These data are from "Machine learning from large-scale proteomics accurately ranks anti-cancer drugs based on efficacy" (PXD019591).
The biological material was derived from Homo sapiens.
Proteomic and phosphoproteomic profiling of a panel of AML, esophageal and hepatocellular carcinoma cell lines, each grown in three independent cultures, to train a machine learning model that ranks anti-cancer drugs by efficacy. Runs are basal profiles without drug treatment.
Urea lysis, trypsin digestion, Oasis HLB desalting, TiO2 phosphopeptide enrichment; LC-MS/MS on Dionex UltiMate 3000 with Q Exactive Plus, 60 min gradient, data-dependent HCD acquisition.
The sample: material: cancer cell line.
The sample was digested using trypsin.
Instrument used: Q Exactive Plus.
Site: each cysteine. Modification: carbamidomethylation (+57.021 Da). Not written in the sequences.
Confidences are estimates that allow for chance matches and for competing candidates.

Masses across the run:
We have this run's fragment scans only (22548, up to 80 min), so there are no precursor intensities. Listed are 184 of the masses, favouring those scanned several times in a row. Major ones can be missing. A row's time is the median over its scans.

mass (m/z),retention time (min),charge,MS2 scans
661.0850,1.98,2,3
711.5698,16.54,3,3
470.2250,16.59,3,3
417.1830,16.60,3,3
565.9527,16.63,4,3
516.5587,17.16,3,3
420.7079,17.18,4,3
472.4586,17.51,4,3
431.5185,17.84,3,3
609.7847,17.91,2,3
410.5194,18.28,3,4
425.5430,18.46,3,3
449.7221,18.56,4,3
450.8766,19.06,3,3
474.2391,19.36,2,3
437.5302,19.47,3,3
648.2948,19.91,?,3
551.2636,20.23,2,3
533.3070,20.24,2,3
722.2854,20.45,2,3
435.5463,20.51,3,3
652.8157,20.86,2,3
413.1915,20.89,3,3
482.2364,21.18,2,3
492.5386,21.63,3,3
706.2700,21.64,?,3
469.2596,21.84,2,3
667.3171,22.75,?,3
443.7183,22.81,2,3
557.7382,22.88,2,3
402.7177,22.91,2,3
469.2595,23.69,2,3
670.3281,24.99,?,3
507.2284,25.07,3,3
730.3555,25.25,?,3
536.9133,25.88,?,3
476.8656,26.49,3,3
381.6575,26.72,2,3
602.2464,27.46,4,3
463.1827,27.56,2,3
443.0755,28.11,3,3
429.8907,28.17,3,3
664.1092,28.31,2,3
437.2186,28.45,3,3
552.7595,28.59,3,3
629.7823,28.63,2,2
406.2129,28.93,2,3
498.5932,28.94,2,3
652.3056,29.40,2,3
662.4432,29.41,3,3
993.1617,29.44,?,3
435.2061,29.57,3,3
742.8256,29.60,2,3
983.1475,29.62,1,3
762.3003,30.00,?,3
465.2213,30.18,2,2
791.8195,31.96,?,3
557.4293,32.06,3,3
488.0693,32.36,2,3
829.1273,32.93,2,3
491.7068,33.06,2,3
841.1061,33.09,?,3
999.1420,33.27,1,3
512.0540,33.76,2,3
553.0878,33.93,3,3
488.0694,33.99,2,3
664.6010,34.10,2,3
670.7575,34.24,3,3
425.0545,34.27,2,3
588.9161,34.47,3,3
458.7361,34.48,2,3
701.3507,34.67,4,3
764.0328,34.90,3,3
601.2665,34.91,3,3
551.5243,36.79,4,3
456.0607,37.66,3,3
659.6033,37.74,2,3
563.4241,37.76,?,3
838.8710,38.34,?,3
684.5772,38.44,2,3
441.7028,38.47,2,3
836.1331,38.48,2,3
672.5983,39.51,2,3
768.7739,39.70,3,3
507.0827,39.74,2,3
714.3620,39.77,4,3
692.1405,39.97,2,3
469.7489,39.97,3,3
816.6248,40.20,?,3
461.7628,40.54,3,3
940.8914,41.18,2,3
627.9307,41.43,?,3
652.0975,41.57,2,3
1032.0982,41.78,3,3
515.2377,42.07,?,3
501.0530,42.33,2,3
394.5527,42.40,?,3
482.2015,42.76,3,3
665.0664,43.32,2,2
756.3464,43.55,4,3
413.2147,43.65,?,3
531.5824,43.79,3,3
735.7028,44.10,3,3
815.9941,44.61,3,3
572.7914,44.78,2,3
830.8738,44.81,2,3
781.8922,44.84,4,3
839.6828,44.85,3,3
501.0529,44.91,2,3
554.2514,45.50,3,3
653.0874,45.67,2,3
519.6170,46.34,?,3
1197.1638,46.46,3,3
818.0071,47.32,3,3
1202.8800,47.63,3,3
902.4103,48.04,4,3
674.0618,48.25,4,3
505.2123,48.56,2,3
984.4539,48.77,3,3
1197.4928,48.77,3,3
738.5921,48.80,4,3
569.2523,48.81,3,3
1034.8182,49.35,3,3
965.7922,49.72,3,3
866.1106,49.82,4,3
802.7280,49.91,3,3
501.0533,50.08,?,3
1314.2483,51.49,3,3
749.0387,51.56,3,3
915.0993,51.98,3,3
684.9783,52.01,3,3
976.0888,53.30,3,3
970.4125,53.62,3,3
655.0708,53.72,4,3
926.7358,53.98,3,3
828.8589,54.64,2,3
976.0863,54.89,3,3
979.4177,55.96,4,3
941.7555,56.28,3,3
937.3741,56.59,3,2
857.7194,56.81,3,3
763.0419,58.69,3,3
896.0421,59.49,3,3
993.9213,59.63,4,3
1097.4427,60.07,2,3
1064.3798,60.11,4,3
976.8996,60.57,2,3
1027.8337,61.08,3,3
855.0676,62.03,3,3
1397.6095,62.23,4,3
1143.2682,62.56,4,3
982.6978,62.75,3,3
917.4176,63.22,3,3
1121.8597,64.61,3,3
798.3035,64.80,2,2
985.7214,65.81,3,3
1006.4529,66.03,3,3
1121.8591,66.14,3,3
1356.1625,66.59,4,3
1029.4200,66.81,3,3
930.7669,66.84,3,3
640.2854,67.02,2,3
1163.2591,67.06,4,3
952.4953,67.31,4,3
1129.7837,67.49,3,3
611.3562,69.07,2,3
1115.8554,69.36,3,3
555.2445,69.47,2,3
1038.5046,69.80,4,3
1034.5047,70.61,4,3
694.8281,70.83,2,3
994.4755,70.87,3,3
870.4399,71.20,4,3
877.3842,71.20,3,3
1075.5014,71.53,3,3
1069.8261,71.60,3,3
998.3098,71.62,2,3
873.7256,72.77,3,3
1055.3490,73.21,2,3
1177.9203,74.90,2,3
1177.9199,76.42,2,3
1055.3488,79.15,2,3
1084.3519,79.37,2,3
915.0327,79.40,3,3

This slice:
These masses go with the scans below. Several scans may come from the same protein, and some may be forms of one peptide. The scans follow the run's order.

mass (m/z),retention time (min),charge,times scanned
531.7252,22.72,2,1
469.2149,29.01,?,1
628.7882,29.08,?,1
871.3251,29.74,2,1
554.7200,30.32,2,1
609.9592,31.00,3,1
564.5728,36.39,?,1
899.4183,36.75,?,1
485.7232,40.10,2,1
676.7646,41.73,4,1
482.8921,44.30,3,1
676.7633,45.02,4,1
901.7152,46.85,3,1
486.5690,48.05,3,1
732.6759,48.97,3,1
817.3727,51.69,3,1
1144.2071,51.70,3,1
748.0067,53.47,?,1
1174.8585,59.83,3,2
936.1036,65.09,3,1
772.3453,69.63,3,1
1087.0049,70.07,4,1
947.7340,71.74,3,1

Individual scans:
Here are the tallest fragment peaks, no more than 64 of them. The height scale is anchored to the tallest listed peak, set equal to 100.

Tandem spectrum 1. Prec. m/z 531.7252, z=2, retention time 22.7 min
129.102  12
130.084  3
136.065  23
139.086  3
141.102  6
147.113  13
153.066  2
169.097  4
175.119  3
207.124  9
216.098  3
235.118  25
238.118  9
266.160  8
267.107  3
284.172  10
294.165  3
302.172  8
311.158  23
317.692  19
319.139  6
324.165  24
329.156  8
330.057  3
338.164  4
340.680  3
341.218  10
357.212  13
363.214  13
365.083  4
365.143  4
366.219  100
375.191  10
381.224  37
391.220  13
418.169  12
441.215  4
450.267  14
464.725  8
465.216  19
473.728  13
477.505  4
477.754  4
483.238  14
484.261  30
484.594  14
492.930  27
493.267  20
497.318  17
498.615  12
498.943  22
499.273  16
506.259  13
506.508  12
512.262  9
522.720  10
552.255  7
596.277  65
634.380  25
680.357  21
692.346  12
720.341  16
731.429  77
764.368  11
Call: QSS[Phospho]PAMPHK (very likely)
Protein: TRAF2 and NCK-interacting protein kinase (TNIK, Q9UKE5)
Identified fragments: y3 (381.224) | y6 (680.357) | y3-H2O (363.214) | y1 (147.113) | y1-H2O (129.102) | y7-H3PO4^2+ (375.191) | parent-H2O^2+ (522.720) | y2 (284.172) | y4 (512.262) | y2-H2O (266.160) | b3-H2O (365.083) | y6^2+ (340.680) | y1-NH3 (130.084) | b2 (216.098)

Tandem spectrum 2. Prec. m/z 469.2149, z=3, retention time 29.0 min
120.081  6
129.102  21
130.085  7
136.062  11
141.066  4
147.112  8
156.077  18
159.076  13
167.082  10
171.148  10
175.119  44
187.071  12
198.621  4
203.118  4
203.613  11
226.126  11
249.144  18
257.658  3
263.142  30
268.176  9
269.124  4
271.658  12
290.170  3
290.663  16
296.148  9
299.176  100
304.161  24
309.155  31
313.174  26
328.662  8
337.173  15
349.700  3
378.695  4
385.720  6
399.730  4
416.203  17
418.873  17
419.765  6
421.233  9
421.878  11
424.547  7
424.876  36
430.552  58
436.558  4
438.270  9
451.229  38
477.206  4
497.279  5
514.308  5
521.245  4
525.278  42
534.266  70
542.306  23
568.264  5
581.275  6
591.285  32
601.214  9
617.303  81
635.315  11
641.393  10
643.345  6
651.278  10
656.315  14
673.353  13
Call: KRQEMTT[Phospho]FER (likely); or KRQEMT[Phospho]TFER (long shot)
The peaks do not settle the modification site.
Protein: Germinal center-associated signaling and motility-like protein (GCSAML, Q5JQS6)
Identified fragments for the first candidate: y4-H3PO4 (534.266) | y1 (175.119) | b4-NH3 (525.278) | y3 (451.229) | b4-NH3^2+ (263.142) | y2 (304.161) | b4 (542.306) | b5^2+ (337.173) | b5-NH3 (656.315) | b5 (673.353) | b4^2+ (271.658) | y5-H3PO4 (635.315) | b2-NH3 (268.176) | b5-NH3^2+ (328.662) | imm. F (120.081) | a4 (514.308) | parent-H3PO4^3+ (436.558) | b6-H2O^2+ (378.695) | b3-NH3^2+ (198.621)

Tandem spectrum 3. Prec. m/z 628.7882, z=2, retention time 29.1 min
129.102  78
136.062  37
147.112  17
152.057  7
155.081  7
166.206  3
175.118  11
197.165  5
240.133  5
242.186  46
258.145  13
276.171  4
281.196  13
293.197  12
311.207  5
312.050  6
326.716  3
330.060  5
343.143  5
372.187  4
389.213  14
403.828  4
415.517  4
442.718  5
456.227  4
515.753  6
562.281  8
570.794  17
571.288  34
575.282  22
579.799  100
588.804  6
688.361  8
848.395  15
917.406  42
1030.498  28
Call: KLS[Phospho]CLGENQK (near certain)
Protein: Germinal center-associated signaling and motility-like protein (GCSAML, Q5JQS6)
Identified fragments: parent-H3PO4^2+ (579.799) | y1-H2O (129.102) | b2 (242.186) | y8-H3PO4 (917.406) | y9-H3PO4 (1030.498) | y5 (575.282) | y1 (147.112) | y7 (848.395) | y3 (389.213) | y2-NH3 (258.145) | y6 (688.361) | y9-H3PO4^2+ (515.753) | b8-H3PO4^2+ (442.718) | b3-H3PO4 (311.207) | y3-NH3 (372.187)

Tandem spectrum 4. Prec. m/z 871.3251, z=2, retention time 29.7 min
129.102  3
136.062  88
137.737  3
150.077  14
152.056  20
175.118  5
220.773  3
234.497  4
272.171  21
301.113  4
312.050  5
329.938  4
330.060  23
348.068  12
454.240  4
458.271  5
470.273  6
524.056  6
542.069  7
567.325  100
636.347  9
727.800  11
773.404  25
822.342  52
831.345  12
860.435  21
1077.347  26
Call: GDQCCYSHS[Phospho]PPTPR (near certain)
Protein: tRNA (guanine(26)-N(2))-dimethyltransferase (TRMT1, Q9NXH9)
Identified fragments: y5 (567.325) | parent-H3PO4^2+ (822.342) | b9-H3PO4 (1077.347) | y7-H3PO4 (773.404) | y2 (272.171) | y8-H3PO4 (860.435) | y6-H3PO4 (636.347) | y4 (470.273) | y1 (175.118) | b3 (301.113)

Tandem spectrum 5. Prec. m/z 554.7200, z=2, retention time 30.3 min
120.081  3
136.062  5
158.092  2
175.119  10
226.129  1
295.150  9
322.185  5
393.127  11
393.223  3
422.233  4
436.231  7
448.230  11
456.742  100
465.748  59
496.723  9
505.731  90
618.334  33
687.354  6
Call: S[Phospho]RS[Phospho]PQAFR (near certain)
Protein: E3 ubiquitin-protein ligase RBBP6 (RBBP6, Q7Z6E9)
Identified fragments: parent-H3PO4^2+ (505.731) | y5 (618.334) | b3-H3PO4 (393.127) | y1 (175.119) | y6-H3PO4 (687.354) | y2 (322.185) | y7-H3PO4^2+ (422.233) | imm. F (120.081) | y3 (393.223) | y1-NH3 (158.092) | b2-H3PO4 (226.129)

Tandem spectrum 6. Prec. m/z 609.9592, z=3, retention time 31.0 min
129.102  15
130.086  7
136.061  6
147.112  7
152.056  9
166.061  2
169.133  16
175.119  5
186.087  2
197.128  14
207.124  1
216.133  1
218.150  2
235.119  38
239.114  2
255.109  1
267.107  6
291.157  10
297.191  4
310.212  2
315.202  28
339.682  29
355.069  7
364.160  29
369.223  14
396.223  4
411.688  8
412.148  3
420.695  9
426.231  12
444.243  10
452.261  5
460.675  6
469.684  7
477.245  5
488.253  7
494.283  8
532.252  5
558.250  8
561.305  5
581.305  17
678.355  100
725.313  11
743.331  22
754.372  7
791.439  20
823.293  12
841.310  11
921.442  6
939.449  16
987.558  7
Call: ANS[Phospho]KSEGSPVLPHEPAK (toss-up); or ANSKSEGS[Phospho]PVLPHEPAK (long shot); or ANSKS[Phospho]EGSPVLPHEPAK (long shot)
The peaks do not settle the modification site.
Protein: TRAF2 and NCK-interacting protein kinase (TNIK, Q9UKE5)
Identified fragments for the first candidate: y6 (678.355) | PH internal (235.119) | y6^2+ (339.682) | PHE internal (364.160) | y3 (315.202) | b8-H3PO4 (743.331) | y7 (791.439) | y5 (581.305) | b10-H3PO4 (939.449) | PV-CO internal (169.133) | y1-H2O (129.102) | PV internal (197.128) | b8-H2O (823.293) | y4-H2O (426.231) | b8 (841.310) | y4 (444.243) | y5^2+ (291.157) | b9-H3PO4^2+ (420.695) | y9^2+ (494.283) | y1 (147.112) | y1-NH3 (130.086) | y9 (987.558) | b9^2+ (469.684) | HE internal (267.107) | b9-H2O^2+ (460.675) | PHEPA internal (532.252) | LPHE internal (477.245) | y7^2+ (396.223) | y3-H2O (297.191) | b8-H2O^2+ (412.148) | b2 (186.087) | y2 (218.150) | HE-CO internal (239.114) | PVL internal (310.212) | PH-CO internal (207.124) | KS internal (216.133) | b3-H3PO4 (255.109)

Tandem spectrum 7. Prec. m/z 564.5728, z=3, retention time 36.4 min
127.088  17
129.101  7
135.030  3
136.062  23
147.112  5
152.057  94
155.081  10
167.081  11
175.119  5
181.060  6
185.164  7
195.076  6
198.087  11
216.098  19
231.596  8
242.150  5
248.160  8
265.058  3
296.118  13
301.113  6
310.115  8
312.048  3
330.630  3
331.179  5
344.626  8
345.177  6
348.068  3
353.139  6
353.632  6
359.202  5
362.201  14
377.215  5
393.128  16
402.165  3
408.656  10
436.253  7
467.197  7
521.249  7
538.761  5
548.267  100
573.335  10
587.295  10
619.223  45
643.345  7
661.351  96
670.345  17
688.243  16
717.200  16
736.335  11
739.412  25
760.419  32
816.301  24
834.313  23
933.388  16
Call: S[Phospho]RS[Phospho]PESQVIGENTK (near certain)
Protein: Isoform 2 of Zinc finger Ran-binding domain-containing protein 2 (ZRANB2, O95218-2)
Identified fragments: y5 (548.267) | y6 (661.351) | b5-H3PO4 (619.223) | y7 (760.419) | b7-H3PO4 (834.313) | SQ internal (216.098) | b8-H3PO4 (933.388) | b3-H3PO4 (393.128) | b5 (717.200) | y3 (362.201) | SQ-H2O internal (198.087) | y2 (248.160) | b5-H3PO4^2+ (310.115) | b8-H3PO4^2+ (467.197) | y6-H2O (643.345) | y1-H2O (129.101) | b6-H3PO4^2+ (353.632) | y3-NH3 (345.177) | GEN internal (301.113) | y1 (147.112) | y6^2+ (331.179) | S[Phospho]P internal (265.058) | GENT internal (402.165)

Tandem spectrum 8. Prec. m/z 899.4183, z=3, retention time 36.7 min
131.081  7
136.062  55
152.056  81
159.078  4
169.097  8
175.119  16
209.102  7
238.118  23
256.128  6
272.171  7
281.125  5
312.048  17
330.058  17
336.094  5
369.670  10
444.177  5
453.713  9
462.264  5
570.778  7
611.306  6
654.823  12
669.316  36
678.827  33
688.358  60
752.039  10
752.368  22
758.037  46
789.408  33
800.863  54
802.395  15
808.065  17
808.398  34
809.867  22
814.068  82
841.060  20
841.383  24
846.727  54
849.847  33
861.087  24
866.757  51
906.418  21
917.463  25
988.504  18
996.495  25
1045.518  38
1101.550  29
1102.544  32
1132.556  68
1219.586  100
Call: SAPAS[Phospho]PNHAGVLSAHSSGAQTPESLSR (very likely); or S[Phospho]APASPNHAGVLSAHSSGAQTPESLSR (long shot)
The peaks do not settle the modification site.
Protein: Forkhead box protein K2 (FOXK2, Q01167)
Identified fragments for the first candidate: y12 (1219.586) | y11 (1132.556) | y6 (688.358) | y25^3+ (846.727) | parent-H3PO4^3+ (866.757) | y10 (1045.518) | y7 (789.408) | y13^2+ (678.827) | y20^2+ (996.495) | y8 (917.463) | b3-H2O (238.118) | y9 (988.504) | y1 (175.119) | a2 (131.081) | b3 (256.128) | y4 (462.264) | PAS[Phospho] internal (336.094) | b2 (159.078)

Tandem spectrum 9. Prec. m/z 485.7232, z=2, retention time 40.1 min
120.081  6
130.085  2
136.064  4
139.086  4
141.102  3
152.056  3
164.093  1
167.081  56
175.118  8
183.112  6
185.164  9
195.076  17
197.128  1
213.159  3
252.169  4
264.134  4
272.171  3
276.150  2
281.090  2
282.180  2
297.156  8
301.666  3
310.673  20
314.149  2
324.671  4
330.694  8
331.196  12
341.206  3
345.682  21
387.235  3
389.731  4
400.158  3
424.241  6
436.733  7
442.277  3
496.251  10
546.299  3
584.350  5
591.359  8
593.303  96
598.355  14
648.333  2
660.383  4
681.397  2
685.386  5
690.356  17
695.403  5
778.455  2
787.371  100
Call: IS[Phospho]PPSYAR (near certain)
Protein: CLK4-associating serine/arginine rich protein (CLASRP, Q8N2M8)
Identified fragments: y5 (593.303) | y6^2+ (345.682) | y6 (690.356) | y4 (496.251) | y1 (175.118) | y5^2+ (297.156) | parent-H3PO4^2+ (436.733) | b2-H3PO4 (183.112) | b2 (281.090)

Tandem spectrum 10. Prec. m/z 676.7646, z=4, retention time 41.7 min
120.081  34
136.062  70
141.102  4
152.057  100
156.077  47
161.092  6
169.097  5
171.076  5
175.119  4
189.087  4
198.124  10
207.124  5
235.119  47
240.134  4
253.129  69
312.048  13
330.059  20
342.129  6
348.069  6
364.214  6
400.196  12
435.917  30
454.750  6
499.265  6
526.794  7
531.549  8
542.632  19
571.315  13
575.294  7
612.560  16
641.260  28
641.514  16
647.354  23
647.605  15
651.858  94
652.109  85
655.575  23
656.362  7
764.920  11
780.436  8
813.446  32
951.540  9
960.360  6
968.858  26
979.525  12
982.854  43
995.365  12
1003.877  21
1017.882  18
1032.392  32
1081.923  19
Call: TSVS[Phospho]RPCS[Phospho]CTHEHDYEVVFPH (long shot); or TSVS[Phospho]RPCSCTHEHDY[Phospho]EVVFPH (long shot); or TSVSRPCS[Phospho]CTHEHDY[Phospho]EVVFPH (long shot); or TSVS[Phospho]RPCSCT[Phospho]HEHDYEVVFPH (long shot)
The peaks do not settle the modification site.
Protein: Germinal center-associated signaling and motility-like protein (GCSAML, Q5JQS6), if the peptide is right
Identified fragments for the first candidate: y2 (253.129) | y1 (156.077) | y2-H2O (235.119) | imm. F (120.081) | y3 (400.196) | y4 (499.265) | a2 (161.092) | b2-H2O (171.076) | b2 (189.087)

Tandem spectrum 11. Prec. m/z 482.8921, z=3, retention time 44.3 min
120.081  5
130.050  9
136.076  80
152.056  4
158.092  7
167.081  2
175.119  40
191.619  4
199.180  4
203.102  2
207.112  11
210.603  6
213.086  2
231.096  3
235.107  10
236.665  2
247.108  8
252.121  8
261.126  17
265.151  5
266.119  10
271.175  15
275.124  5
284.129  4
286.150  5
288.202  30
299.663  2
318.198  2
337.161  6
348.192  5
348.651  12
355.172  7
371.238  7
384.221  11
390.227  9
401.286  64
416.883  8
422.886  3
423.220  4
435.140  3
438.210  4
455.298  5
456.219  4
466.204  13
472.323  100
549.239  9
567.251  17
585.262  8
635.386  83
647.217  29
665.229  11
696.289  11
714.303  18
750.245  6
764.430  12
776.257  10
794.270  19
Call: ERS[Phospho]ETEYALLR (very likely)
Protein: Germinal center-associated signaling and motility-like protein (GCSAML, Q5JQS6)
Identified fragments: y4 (472.323) | y5 (635.386) | imm. Y (136.076) | y3 (401.286) | y1 (175.119) | y2 (288.202) | b6-H2O (794.270) | b6-H3PO4 (714.303) | y2-NH3 (271.175) | y6 (764.430) | YA-CO internal (207.112) | b5-H2O (665.229) | YA internal (235.107) | b5-H3PO4 (585.262) | y1-NH3 (158.092) | b3-H3PO4 (355.172) | b2 (286.150) | YAL internal (348.192) | y4-NH3 (455.298) | b3-H2O (435.140) | ET internal (231.096) | y5^2+ (318.198) | ET-CO internal (203.102) | ET-H2O internal (213.086) | y4^2+ (236.665)

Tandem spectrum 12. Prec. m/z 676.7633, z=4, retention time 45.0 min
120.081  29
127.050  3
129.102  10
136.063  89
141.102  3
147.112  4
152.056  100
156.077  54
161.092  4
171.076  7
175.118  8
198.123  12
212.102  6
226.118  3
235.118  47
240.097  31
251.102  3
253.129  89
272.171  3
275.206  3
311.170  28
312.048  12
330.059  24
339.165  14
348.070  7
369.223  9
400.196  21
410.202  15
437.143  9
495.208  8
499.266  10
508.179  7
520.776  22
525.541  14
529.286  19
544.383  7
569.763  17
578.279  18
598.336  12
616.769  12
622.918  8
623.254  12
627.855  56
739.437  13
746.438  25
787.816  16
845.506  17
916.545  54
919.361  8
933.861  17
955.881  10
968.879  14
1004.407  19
Call: T[Phospho]SVS[Phospho]RPCSCTHEHDYEVVFPH (long shot); or TS[Phospho]VS[Phospho]RPCSCTHEHDYEVVFPH (long shot); or TS[Phospho]VSRPCS[Phospho]CTHEHDYEVVFPH (long shot); or TS[Phospho]VSRPCSCTHEHDY[Phospho]EVVFPH (long shot)
The peaks do not settle the modification site.
Protein: Germinal center-associated signaling and motility-like protein (GCSAML, Q5JQS6), if the peptide is right
Identified fragments for the first candidate: y2 (253.129) | y1 (156.077) | y2-H2O (235.118) | imm. F (120.081) | y3 (400.196) | y5 (598.336) | y4 (499.266) | b4-H3PO4 (437.143) | b2-H3PO4 (171.076)

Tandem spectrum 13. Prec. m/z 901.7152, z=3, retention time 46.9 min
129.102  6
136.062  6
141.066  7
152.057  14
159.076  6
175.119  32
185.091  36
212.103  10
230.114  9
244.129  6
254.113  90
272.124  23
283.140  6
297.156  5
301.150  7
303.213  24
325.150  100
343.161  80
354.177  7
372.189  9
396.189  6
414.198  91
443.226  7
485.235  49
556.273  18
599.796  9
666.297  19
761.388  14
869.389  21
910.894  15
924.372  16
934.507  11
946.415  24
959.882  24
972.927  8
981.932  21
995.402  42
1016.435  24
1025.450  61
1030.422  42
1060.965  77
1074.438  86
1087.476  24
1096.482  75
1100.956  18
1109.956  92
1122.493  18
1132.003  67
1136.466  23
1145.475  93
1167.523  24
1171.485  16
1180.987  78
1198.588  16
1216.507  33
Call: AASAAAASAAAASAAS[Phospho]GS[Phospho]PGPGEGSAGGEKR (long shot); or AASAAAAS[Phospho]AAAASAASGS[Phospho]PGPGEGSAGGEKR (long shot); or AASAAAASAAAAS[Phospho]AASGS[Phospho]PGPGEGSAGGEKR (long shot); or AASAAAAS[Phospho]AAAASAAS[Phospho]GSPGPGEGSAGGEKR (long shot)
The peaks do not settle the modification site.
Protein: Transcription intermediary factor 1-beta (TRIM28, Q13263), if the peptide is right
Identified fragments for the first candidate: y1 (175.119) | y2 (303.213) | y13 (1198.588) | y8 (761.388) | b3-H2O (212.103) | b5 (372.189) | y13^2+ (599.796) | b3 (230.114) | b4 (301.150) | b5-H2O (354.177) | b6 (443.226) | b4-H2O (283.140)

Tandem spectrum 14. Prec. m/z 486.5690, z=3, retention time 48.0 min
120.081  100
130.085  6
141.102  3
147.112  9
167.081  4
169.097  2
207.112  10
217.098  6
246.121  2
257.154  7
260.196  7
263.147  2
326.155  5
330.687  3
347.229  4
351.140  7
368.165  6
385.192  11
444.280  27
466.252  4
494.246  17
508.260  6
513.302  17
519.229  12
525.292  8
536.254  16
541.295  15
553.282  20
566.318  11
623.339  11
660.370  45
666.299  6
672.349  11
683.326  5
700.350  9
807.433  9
Call: NNRPAFFS[Phospho]PSLK (near certain)
Protein: Uncharacterized protein KIAA0930 (KIAA0930, Q6ICG6)
Identified fragments: imm. F (120.081) | y6-H3PO4 (660.370) | y4 (444.280) | b5 (553.282) | y5-H3PO4 (513.302) | b5-NH3 (536.254) | y11-H3PO4^2+ (623.339) | b3 (385.192) | y10-H3PO4^2+ (566.318) | y7-H3PO4 (807.433) | y1 (147.112) | b6 (700.350) | y2 (260.196) | y5-H3PO4^2+ (257.154) | y1-NH3 (130.085) | b3-NH3 (368.165) | b6-NH3 (683.326) | y3 (347.229) | y6-H3PO4^2+ (330.687) | PA-CO internal (141.102) | PA internal (169.097)

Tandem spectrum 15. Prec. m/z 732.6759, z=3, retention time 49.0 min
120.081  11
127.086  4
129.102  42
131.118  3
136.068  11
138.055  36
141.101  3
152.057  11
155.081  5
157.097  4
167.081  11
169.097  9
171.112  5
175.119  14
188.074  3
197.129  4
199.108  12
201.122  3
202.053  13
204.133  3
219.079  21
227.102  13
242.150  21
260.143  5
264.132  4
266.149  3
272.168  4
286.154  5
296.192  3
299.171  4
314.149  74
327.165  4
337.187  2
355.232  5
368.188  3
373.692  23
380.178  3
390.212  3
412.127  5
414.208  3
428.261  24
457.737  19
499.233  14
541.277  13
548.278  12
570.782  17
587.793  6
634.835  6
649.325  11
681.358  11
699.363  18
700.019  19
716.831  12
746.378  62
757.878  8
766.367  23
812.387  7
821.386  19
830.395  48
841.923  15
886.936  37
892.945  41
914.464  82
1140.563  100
Call: S[Phospho]PFGGLGTMKPEPAPTSAGASR (near certain)
Protein: Trinucleotide repeat-containing gene 18 protein (TNRC18, O15417)
Identified fragments: y12 (1140.563) | y10 (914.464) | b3-H3PO4 (314.149) | y8 (746.378) | b9-H3PO4 (830.395) | y19^2+ (892.945) | y8^2+ (373.692) | parent-H3PO4^3+ (700.019) | y10^2+ (457.737) | y12^2+ (570.782) | y1 (175.119) | PE internal (227.102) | b6-H3PO4 (541.277) | PT internal (199.108) | y6 (548.278) | b2-H3PO4 (167.081) | imm. F (120.081) | y7 (649.325) | PA internal (169.097) | y13^2+ (634.835) | GL internal (171.112) | b3 (412.127) | MK internal (260.143) | PA-CO internal (141.101) | y4 (390.212) | PAP internal (266.149)

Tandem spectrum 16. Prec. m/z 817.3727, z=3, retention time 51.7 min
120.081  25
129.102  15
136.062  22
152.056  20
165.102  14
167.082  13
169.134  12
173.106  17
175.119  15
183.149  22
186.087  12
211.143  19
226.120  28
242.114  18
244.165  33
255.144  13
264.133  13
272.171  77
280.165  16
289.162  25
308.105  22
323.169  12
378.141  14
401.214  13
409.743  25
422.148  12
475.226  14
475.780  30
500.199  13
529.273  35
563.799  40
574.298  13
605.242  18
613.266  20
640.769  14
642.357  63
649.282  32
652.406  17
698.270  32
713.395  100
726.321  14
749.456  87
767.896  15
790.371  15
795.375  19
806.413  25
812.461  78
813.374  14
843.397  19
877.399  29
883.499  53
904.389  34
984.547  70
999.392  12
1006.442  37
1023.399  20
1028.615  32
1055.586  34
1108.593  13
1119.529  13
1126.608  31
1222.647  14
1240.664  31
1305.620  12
Call: ASTAS[Phospho]PCNNNINAATAVALQEPR (very likely); or AS[Phospho]TASPCNNNINAATAVALQEPR (long shot); or AST[Phospho]ASPCNNNINAATAVALQEPR (long shot)
The peaks do not settle the modification site.
Protein: La-related protein 4 (LARP4, Q71RC2)
Identified fragments for the first candidate: y6 (713.395) | y7 (812.461) | y2 (272.171) | y9 (984.547) | y5 (642.357) | y8 (883.499) | y4 (529.273) | y10 (1055.586) | y12 (1240.664) | b3-H2O (242.114) | y1 (175.119) | y12-H2O (1222.647) | y2-NH3 (255.144) | y3 (401.214) | b10-H3PO4 (999.392)

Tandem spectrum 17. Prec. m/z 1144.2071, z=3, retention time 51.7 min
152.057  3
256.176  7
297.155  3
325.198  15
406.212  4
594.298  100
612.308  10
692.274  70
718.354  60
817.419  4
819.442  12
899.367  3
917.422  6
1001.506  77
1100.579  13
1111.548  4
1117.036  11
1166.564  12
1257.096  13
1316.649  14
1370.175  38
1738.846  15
Call: RVS[Phospho]GPDPKPGSNCSPAQSVLSEVPSVPTNGMAK (very likely)
Protein: Ubiquitin-like modifier-activating enzyme 1 (UBA1, P22314)
Identified fragments: b6-H3PO4 (594.298) | y10 (1001.506) | b6 (692.274) | y7 (718.354) | y27^2+ (1370.175) | b3-H3PO4 (325.198) | y13 (1316.649) | y11 (1100.579) | b23-H3PO4^2+ (1166.564) | b8-H3PO4 (819.442) | b22-H3PO4^2+ (1117.036) | b2 (256.176) | b8 (917.422) | y8 (817.419) | y4 (406.212) | parent-H3PO4^3+ (1111.548) | PAQ internal (297.155)

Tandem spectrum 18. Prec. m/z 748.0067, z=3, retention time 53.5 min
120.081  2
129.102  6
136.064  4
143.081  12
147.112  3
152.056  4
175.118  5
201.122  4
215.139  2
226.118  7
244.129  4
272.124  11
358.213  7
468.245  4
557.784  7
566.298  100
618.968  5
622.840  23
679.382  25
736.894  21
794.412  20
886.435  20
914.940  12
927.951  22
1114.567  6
Call: AAETS[Phospho]DDDLIPFGDRPTVSR (very likely); or AAET[Phospho]SDDDLIPFGDRPTVSR (long shot)
The peaks do not settle the modification site.
Protein: Roquin-1 (RC3H1, Q5TC82)
Identified fragments for the first candidate: y10^2+ (566.298) | y12^2+ (679.382) | y11^2+ (622.840) | y13^2+ (736.894) | y14^2+ (794.412) | y16-H3PO4^2+ (886.435) | b2 (143.081) | b3 (272.124) | y6^2+ (358.213) | y10-NH3^2+ (557.784) | y10-NH3 (1114.567) | y1 (175.118) | a3 (244.129) | TV internal (201.122) | imm. F (120.081)

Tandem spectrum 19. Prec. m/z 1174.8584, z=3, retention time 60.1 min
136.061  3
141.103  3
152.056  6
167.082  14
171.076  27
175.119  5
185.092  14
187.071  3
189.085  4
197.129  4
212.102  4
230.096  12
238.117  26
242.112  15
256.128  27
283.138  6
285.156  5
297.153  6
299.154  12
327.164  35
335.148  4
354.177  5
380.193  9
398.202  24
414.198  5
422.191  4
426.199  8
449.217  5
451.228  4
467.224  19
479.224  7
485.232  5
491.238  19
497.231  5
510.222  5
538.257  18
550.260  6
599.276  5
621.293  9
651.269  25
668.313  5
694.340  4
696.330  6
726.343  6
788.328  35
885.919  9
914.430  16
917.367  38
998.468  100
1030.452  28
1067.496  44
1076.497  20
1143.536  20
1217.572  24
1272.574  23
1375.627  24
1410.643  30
Call: STAPSAAASASASAAASS[Phospho]PAGGGAEALELLEHCGVCR (likely); or STAPSAAASASASAAAS[Phospho]SPAGGGAEALELLEHCGVCR (long shot)
The peaks do not settle the modification site.
Protein: Transcription intermediary factor 1-beta (TRIM28, Q13263), if the peptide is right
Identified fragments for the first candidate: y19^2+ (998.468) | y7 (917.367) | y6 (788.328) | APSA internal (327.164) | y8 (1030.452) | APS internal (256.128) | b2-H2O (171.076) | APS-H2O internal (238.117) | y5 (651.269) | PSAAA internal (398.202) | y10 (1272.574) | y9 (1143.536) | y21-H3PO4^2+ (1076.497) | y4 (491.238) | y17^2+ (914.430) | b3-H2O (242.112) | PS-H2O internal (167.082) | PS internal (185.092) | y16^2+ (885.919) | LEH internal (380.193) | b5-H2O (426.199) | PAGG internal (283.138) | b9-H2O (726.343) | PSAAAS internal (485.232) | b6-H2O (497.231) | y1 (175.119) | b2 (189.085) | y2 (335.148)

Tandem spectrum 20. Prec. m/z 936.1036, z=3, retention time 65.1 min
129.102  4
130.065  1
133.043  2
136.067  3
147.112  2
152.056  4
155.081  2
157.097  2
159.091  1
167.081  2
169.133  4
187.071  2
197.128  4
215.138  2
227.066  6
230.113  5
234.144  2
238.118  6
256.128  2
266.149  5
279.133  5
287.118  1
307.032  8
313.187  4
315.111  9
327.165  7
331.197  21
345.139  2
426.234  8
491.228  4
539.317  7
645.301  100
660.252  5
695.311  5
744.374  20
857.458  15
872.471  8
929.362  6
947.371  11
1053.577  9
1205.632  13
Call: ADTQDEWTPGTAVLTS[Phospho]PVLVPGCPSK (likely); or ADTQDEWTPGTAVLT[Phospho]SPVLVPGCPSK (long shot)
The peaks do not settle the modification site.
Protein: Methyl-CpG-binding domain protein 1 (MBD1, Q9UIS9)
Identified fragments for the first candidate: y6 (645.301) | y3 (331.197) | y7 (744.374) | y8 (857.458) | b8 (947.371) | PGC internal (315.111) | y10 (1053.577) | PGTAV internal (426.234) | PGTA internal (327.165) | PGTAVL internal (539.317) | b8-H2O (929.362) | TPG-H2O internal (238.118) | b6 (660.252) | TQ internal (230.113) | PV-CO internal (169.133) | y1-H2O (129.102) | y3-H2O (313.187) | PV internal (197.128) | y4 (491.228) | TPG internal (256.128) | DTQ internal (345.139) | PG internal (155.081) | y2 (234.144) | y1 (147.112) | b2 (187.071) | y3-H2O^2+ (157.097) | imm. C(cam) (133.043) | LT internal (215.138) | imm. W (159.091)

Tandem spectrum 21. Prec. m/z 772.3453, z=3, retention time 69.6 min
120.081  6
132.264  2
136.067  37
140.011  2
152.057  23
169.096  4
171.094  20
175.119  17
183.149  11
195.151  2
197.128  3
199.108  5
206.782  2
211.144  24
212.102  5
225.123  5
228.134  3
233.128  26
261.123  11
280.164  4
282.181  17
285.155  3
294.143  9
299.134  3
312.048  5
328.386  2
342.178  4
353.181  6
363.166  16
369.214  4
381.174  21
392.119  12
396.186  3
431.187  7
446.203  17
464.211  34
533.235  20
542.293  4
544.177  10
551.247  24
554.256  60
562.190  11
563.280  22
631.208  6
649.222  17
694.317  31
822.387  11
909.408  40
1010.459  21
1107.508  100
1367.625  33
Call: [Gln->pyro-Glu]-QLS[Phospho]STSPLAPYPTSQMVSSDR (very likely); or [Gln->pyro-Glu]-QLSS[Phospho]TSPLAPYPTSQMVSSDR (long shot)
The peaks do not settle the modification site.
Protein: CREB-regulated transcription coactivator 3 (CRTC3, Q6UUV7)
Identified fragments for the first candidate: y10 (1107.508) | y10^2+ (554.256) | y8 (909.408) | y4 (464.211) | y12 (1367.625) | y6 (694.317) | PY-CO internal (233.128) | PL internal (211.144) | y5 (563.280) | y9 (1010.459) | b4-H3PO4 (381.174) | y4-H2O (446.203) | y1 (175.119) | b6-H2O (649.222) | PLA internal (282.181) | b3 (392.119) | PL-CO internal (183.149) | PY internal (261.123) | b5-H2O (562.190) | y7 (822.387) | b3-H3PO4 (294.143) | PT internal (199.108) | b2 (225.123) | PLAPY internal (542.293) | AP internal (169.096) | SPLA internal (369.214) | a2 (197.128)

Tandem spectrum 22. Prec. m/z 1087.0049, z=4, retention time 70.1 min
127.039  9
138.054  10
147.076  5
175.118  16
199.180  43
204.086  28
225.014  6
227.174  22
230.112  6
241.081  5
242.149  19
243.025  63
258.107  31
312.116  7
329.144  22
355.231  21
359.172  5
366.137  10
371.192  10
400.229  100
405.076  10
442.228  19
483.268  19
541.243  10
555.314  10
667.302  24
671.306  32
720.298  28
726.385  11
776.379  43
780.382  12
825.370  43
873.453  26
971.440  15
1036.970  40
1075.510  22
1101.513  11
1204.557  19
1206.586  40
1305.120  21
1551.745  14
Call: ILQEAQNLMALTNVDT[Phospho]PLKGGLNT[Phospho]PLHESDFSGVT[Phospho]PQR (toss-up); or ILQEAQNLMALT[Phospho]NVDTPLKGGLNT[Phospho]PLHESDFSGVT[Phospho]PQR (long shot); or ILQEAQNLMALT[Phospho]NVDT[Phospho]PLKGGLNTPLHESDFSGVT[Phospho]PQR (long shot)
The peaks do not settle the modification site.
Protein: Cell division cycle 5-like protein (CDC5L, Q99459)
Identified fragments for the first candidate: y3 (400.229) | y14-H3PO4^2+ (776.379) | y14^2+ (825.370) | a2 (199.180) | y22-H3PO4^2+ (1206.586) | y12-H3PO4^2+ (671.306) | QE internal (258.107) | y12^2+ (720.298) | y8-H3PO4 (873.453) | b2 (227.174) | y10-H3PO4 (1075.510) | QEA internal (329.144) | b3 (355.231) | y4-H3PO4 (483.268) | y11-H3PO4 (1204.557) | LQ internal (242.149) | LQEA internal (442.228) | y1 (175.118) | y8 (971.440) | y14-H3PO4 (1551.745) | b7-NH3 (780.382) | y7-H3PO4 (726.385) | y20-H3PO4^2+ (1101.513) | LQE internal (371.192) | b5 (555.314) | QE-CO internal (230.112) | NLM internal (359.172)

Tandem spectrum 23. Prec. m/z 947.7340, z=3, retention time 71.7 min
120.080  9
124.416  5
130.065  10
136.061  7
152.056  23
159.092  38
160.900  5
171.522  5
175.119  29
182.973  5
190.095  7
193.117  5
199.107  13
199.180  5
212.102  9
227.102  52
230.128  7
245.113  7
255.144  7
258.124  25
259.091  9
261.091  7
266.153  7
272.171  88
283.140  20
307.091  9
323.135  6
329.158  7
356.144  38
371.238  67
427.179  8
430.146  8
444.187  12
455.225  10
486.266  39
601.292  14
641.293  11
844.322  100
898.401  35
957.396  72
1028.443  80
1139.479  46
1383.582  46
Call: WAADPANTAWMENPEEAIY[Phospho]DDVPR (near certain)
Protein: Rho guanine nucleotide exchange factor 10 (ARHGEF10, O15013)
Identified fragments: y6 (844.322) | y2 (272.171) | y8 (1028.443) | y7 (957.396) | y3 (371.238) | PE internal (227.102) | y9-H2O (1139.479) | y11 (1383.582) | y4 (486.266) | imm. W (159.092) | PEE internal (356.144) | b9 (898.401) | y1 (175.119) | b2 (258.124) | PAN internal (283.140) | y5 (601.292) | PE-CO internal (199.107) | b4 (444.187) | PANTA internal (455.225) | NP internal (212.102) | EE internal (259.091) | PEEA internal (427.179) | y2-NH3 (255.144) | b3 (329.158) | a2 (230.128) | ME internal (261.091)

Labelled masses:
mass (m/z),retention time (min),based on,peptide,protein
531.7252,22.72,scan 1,QSS[Phospho]PAMPHK,TNIK
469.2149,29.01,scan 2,KRQEMTT[Phospho]FER (site uncertain),GCSAML
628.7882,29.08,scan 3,KLS[Phospho]CLGENQK,GCSAML
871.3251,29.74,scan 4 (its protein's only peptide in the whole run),GDQCCYSHS[Phospho]PPTPR,TRMT1 (rests on one peptide)
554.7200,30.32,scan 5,S[Phospho]RS[Phospho]PQAFR,RBBP6
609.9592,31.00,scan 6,ANS[Phospho]KSEGSPVLPHEPAK (site uncertain),TNIK
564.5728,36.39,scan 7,S[Phospho]RS[Phospho]PESQVIGENTK,ZRANB2
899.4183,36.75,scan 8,SAPAS[Phospho]PNHAGVLSAHSSGAQTPESLSR (site uncertain),FOXK2
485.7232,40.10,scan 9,IS[Phospho]PPSYAR,CLASRP
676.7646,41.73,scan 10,TSVS[Phospho]RPCS[Phospho]CTHEHDYEVVFPH (only a guess),"GCSAML, if the peptide is right"
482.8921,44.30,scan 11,ERS[Phospho]ETEYALLR,GCSAML
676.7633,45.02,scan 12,T[Phospho]SVS[Phospho]RPCSCTHEHDYEVVFPH (only a guess),"GCSAML, if the peptide is right"
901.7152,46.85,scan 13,AASAAAASAAAASAAS[Phospho]GS[Phospho]PGPGEGSAGGEKR (only a guess),"TRIM28, if the peptide is right"
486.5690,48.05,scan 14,NNRPAFFS[Phospho]PSLK,KIAA0930
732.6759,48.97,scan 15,S[Phospho]PFGGLGTMKPEPAPTSAGASR,TNRC18
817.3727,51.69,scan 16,ASTAS[Phospho]PCNNNINAATAVALQEPR (site uncertain),LARP4
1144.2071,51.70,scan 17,RVS[Phospho]GPDPKPGSNCSPAQSVLSEVPSVPTNGMAK,UBA1
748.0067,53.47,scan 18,AAETS[Phospho]DDDLIPFGDRPTVSR (site uncertain),RC3H1
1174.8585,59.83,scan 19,STAPSAAASASASAAASS[Phospho]PAGGGAEALELLEHCGVCR (uncertain),"TRIM28, if the peptide is right"
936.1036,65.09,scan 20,ADTQDEWTPGTAVLTS[Phospho]PVLVPGCPSK (site uncertain),MBD1
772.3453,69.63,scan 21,[Gln->pyro-Glu]-QLS[Phospho]STSPLAPYPTSQMVSSDR (site uncertain),CRTC3
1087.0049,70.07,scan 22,ILQEAQNLMALTNVDT[Phospho]PLKGGLNT[Phospho]PLHESDFSGVT[Phospho]PQR (site uncertain),CDC5L
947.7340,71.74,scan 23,WAADPANTAWMENPEEAIY[Phospho]DDVPR,ARHGEF10

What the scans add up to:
- Scans 1 and 6: 2 peptides of TRAF2 and NCK-interacting protein kinase (TNIK, Q9UKE5). These scans cover residues 546-554 and 762-778 of its 1360 residues.
- Scans 2, 3 and 11: 3 peptides of Germinal center-associated signaling and motility-like protein (GCSAML, Q5JQS6). These scans cover residues 8-17, 29-38 and 104-114 of its 135 residues. Scans 10 and 12 may belong here too.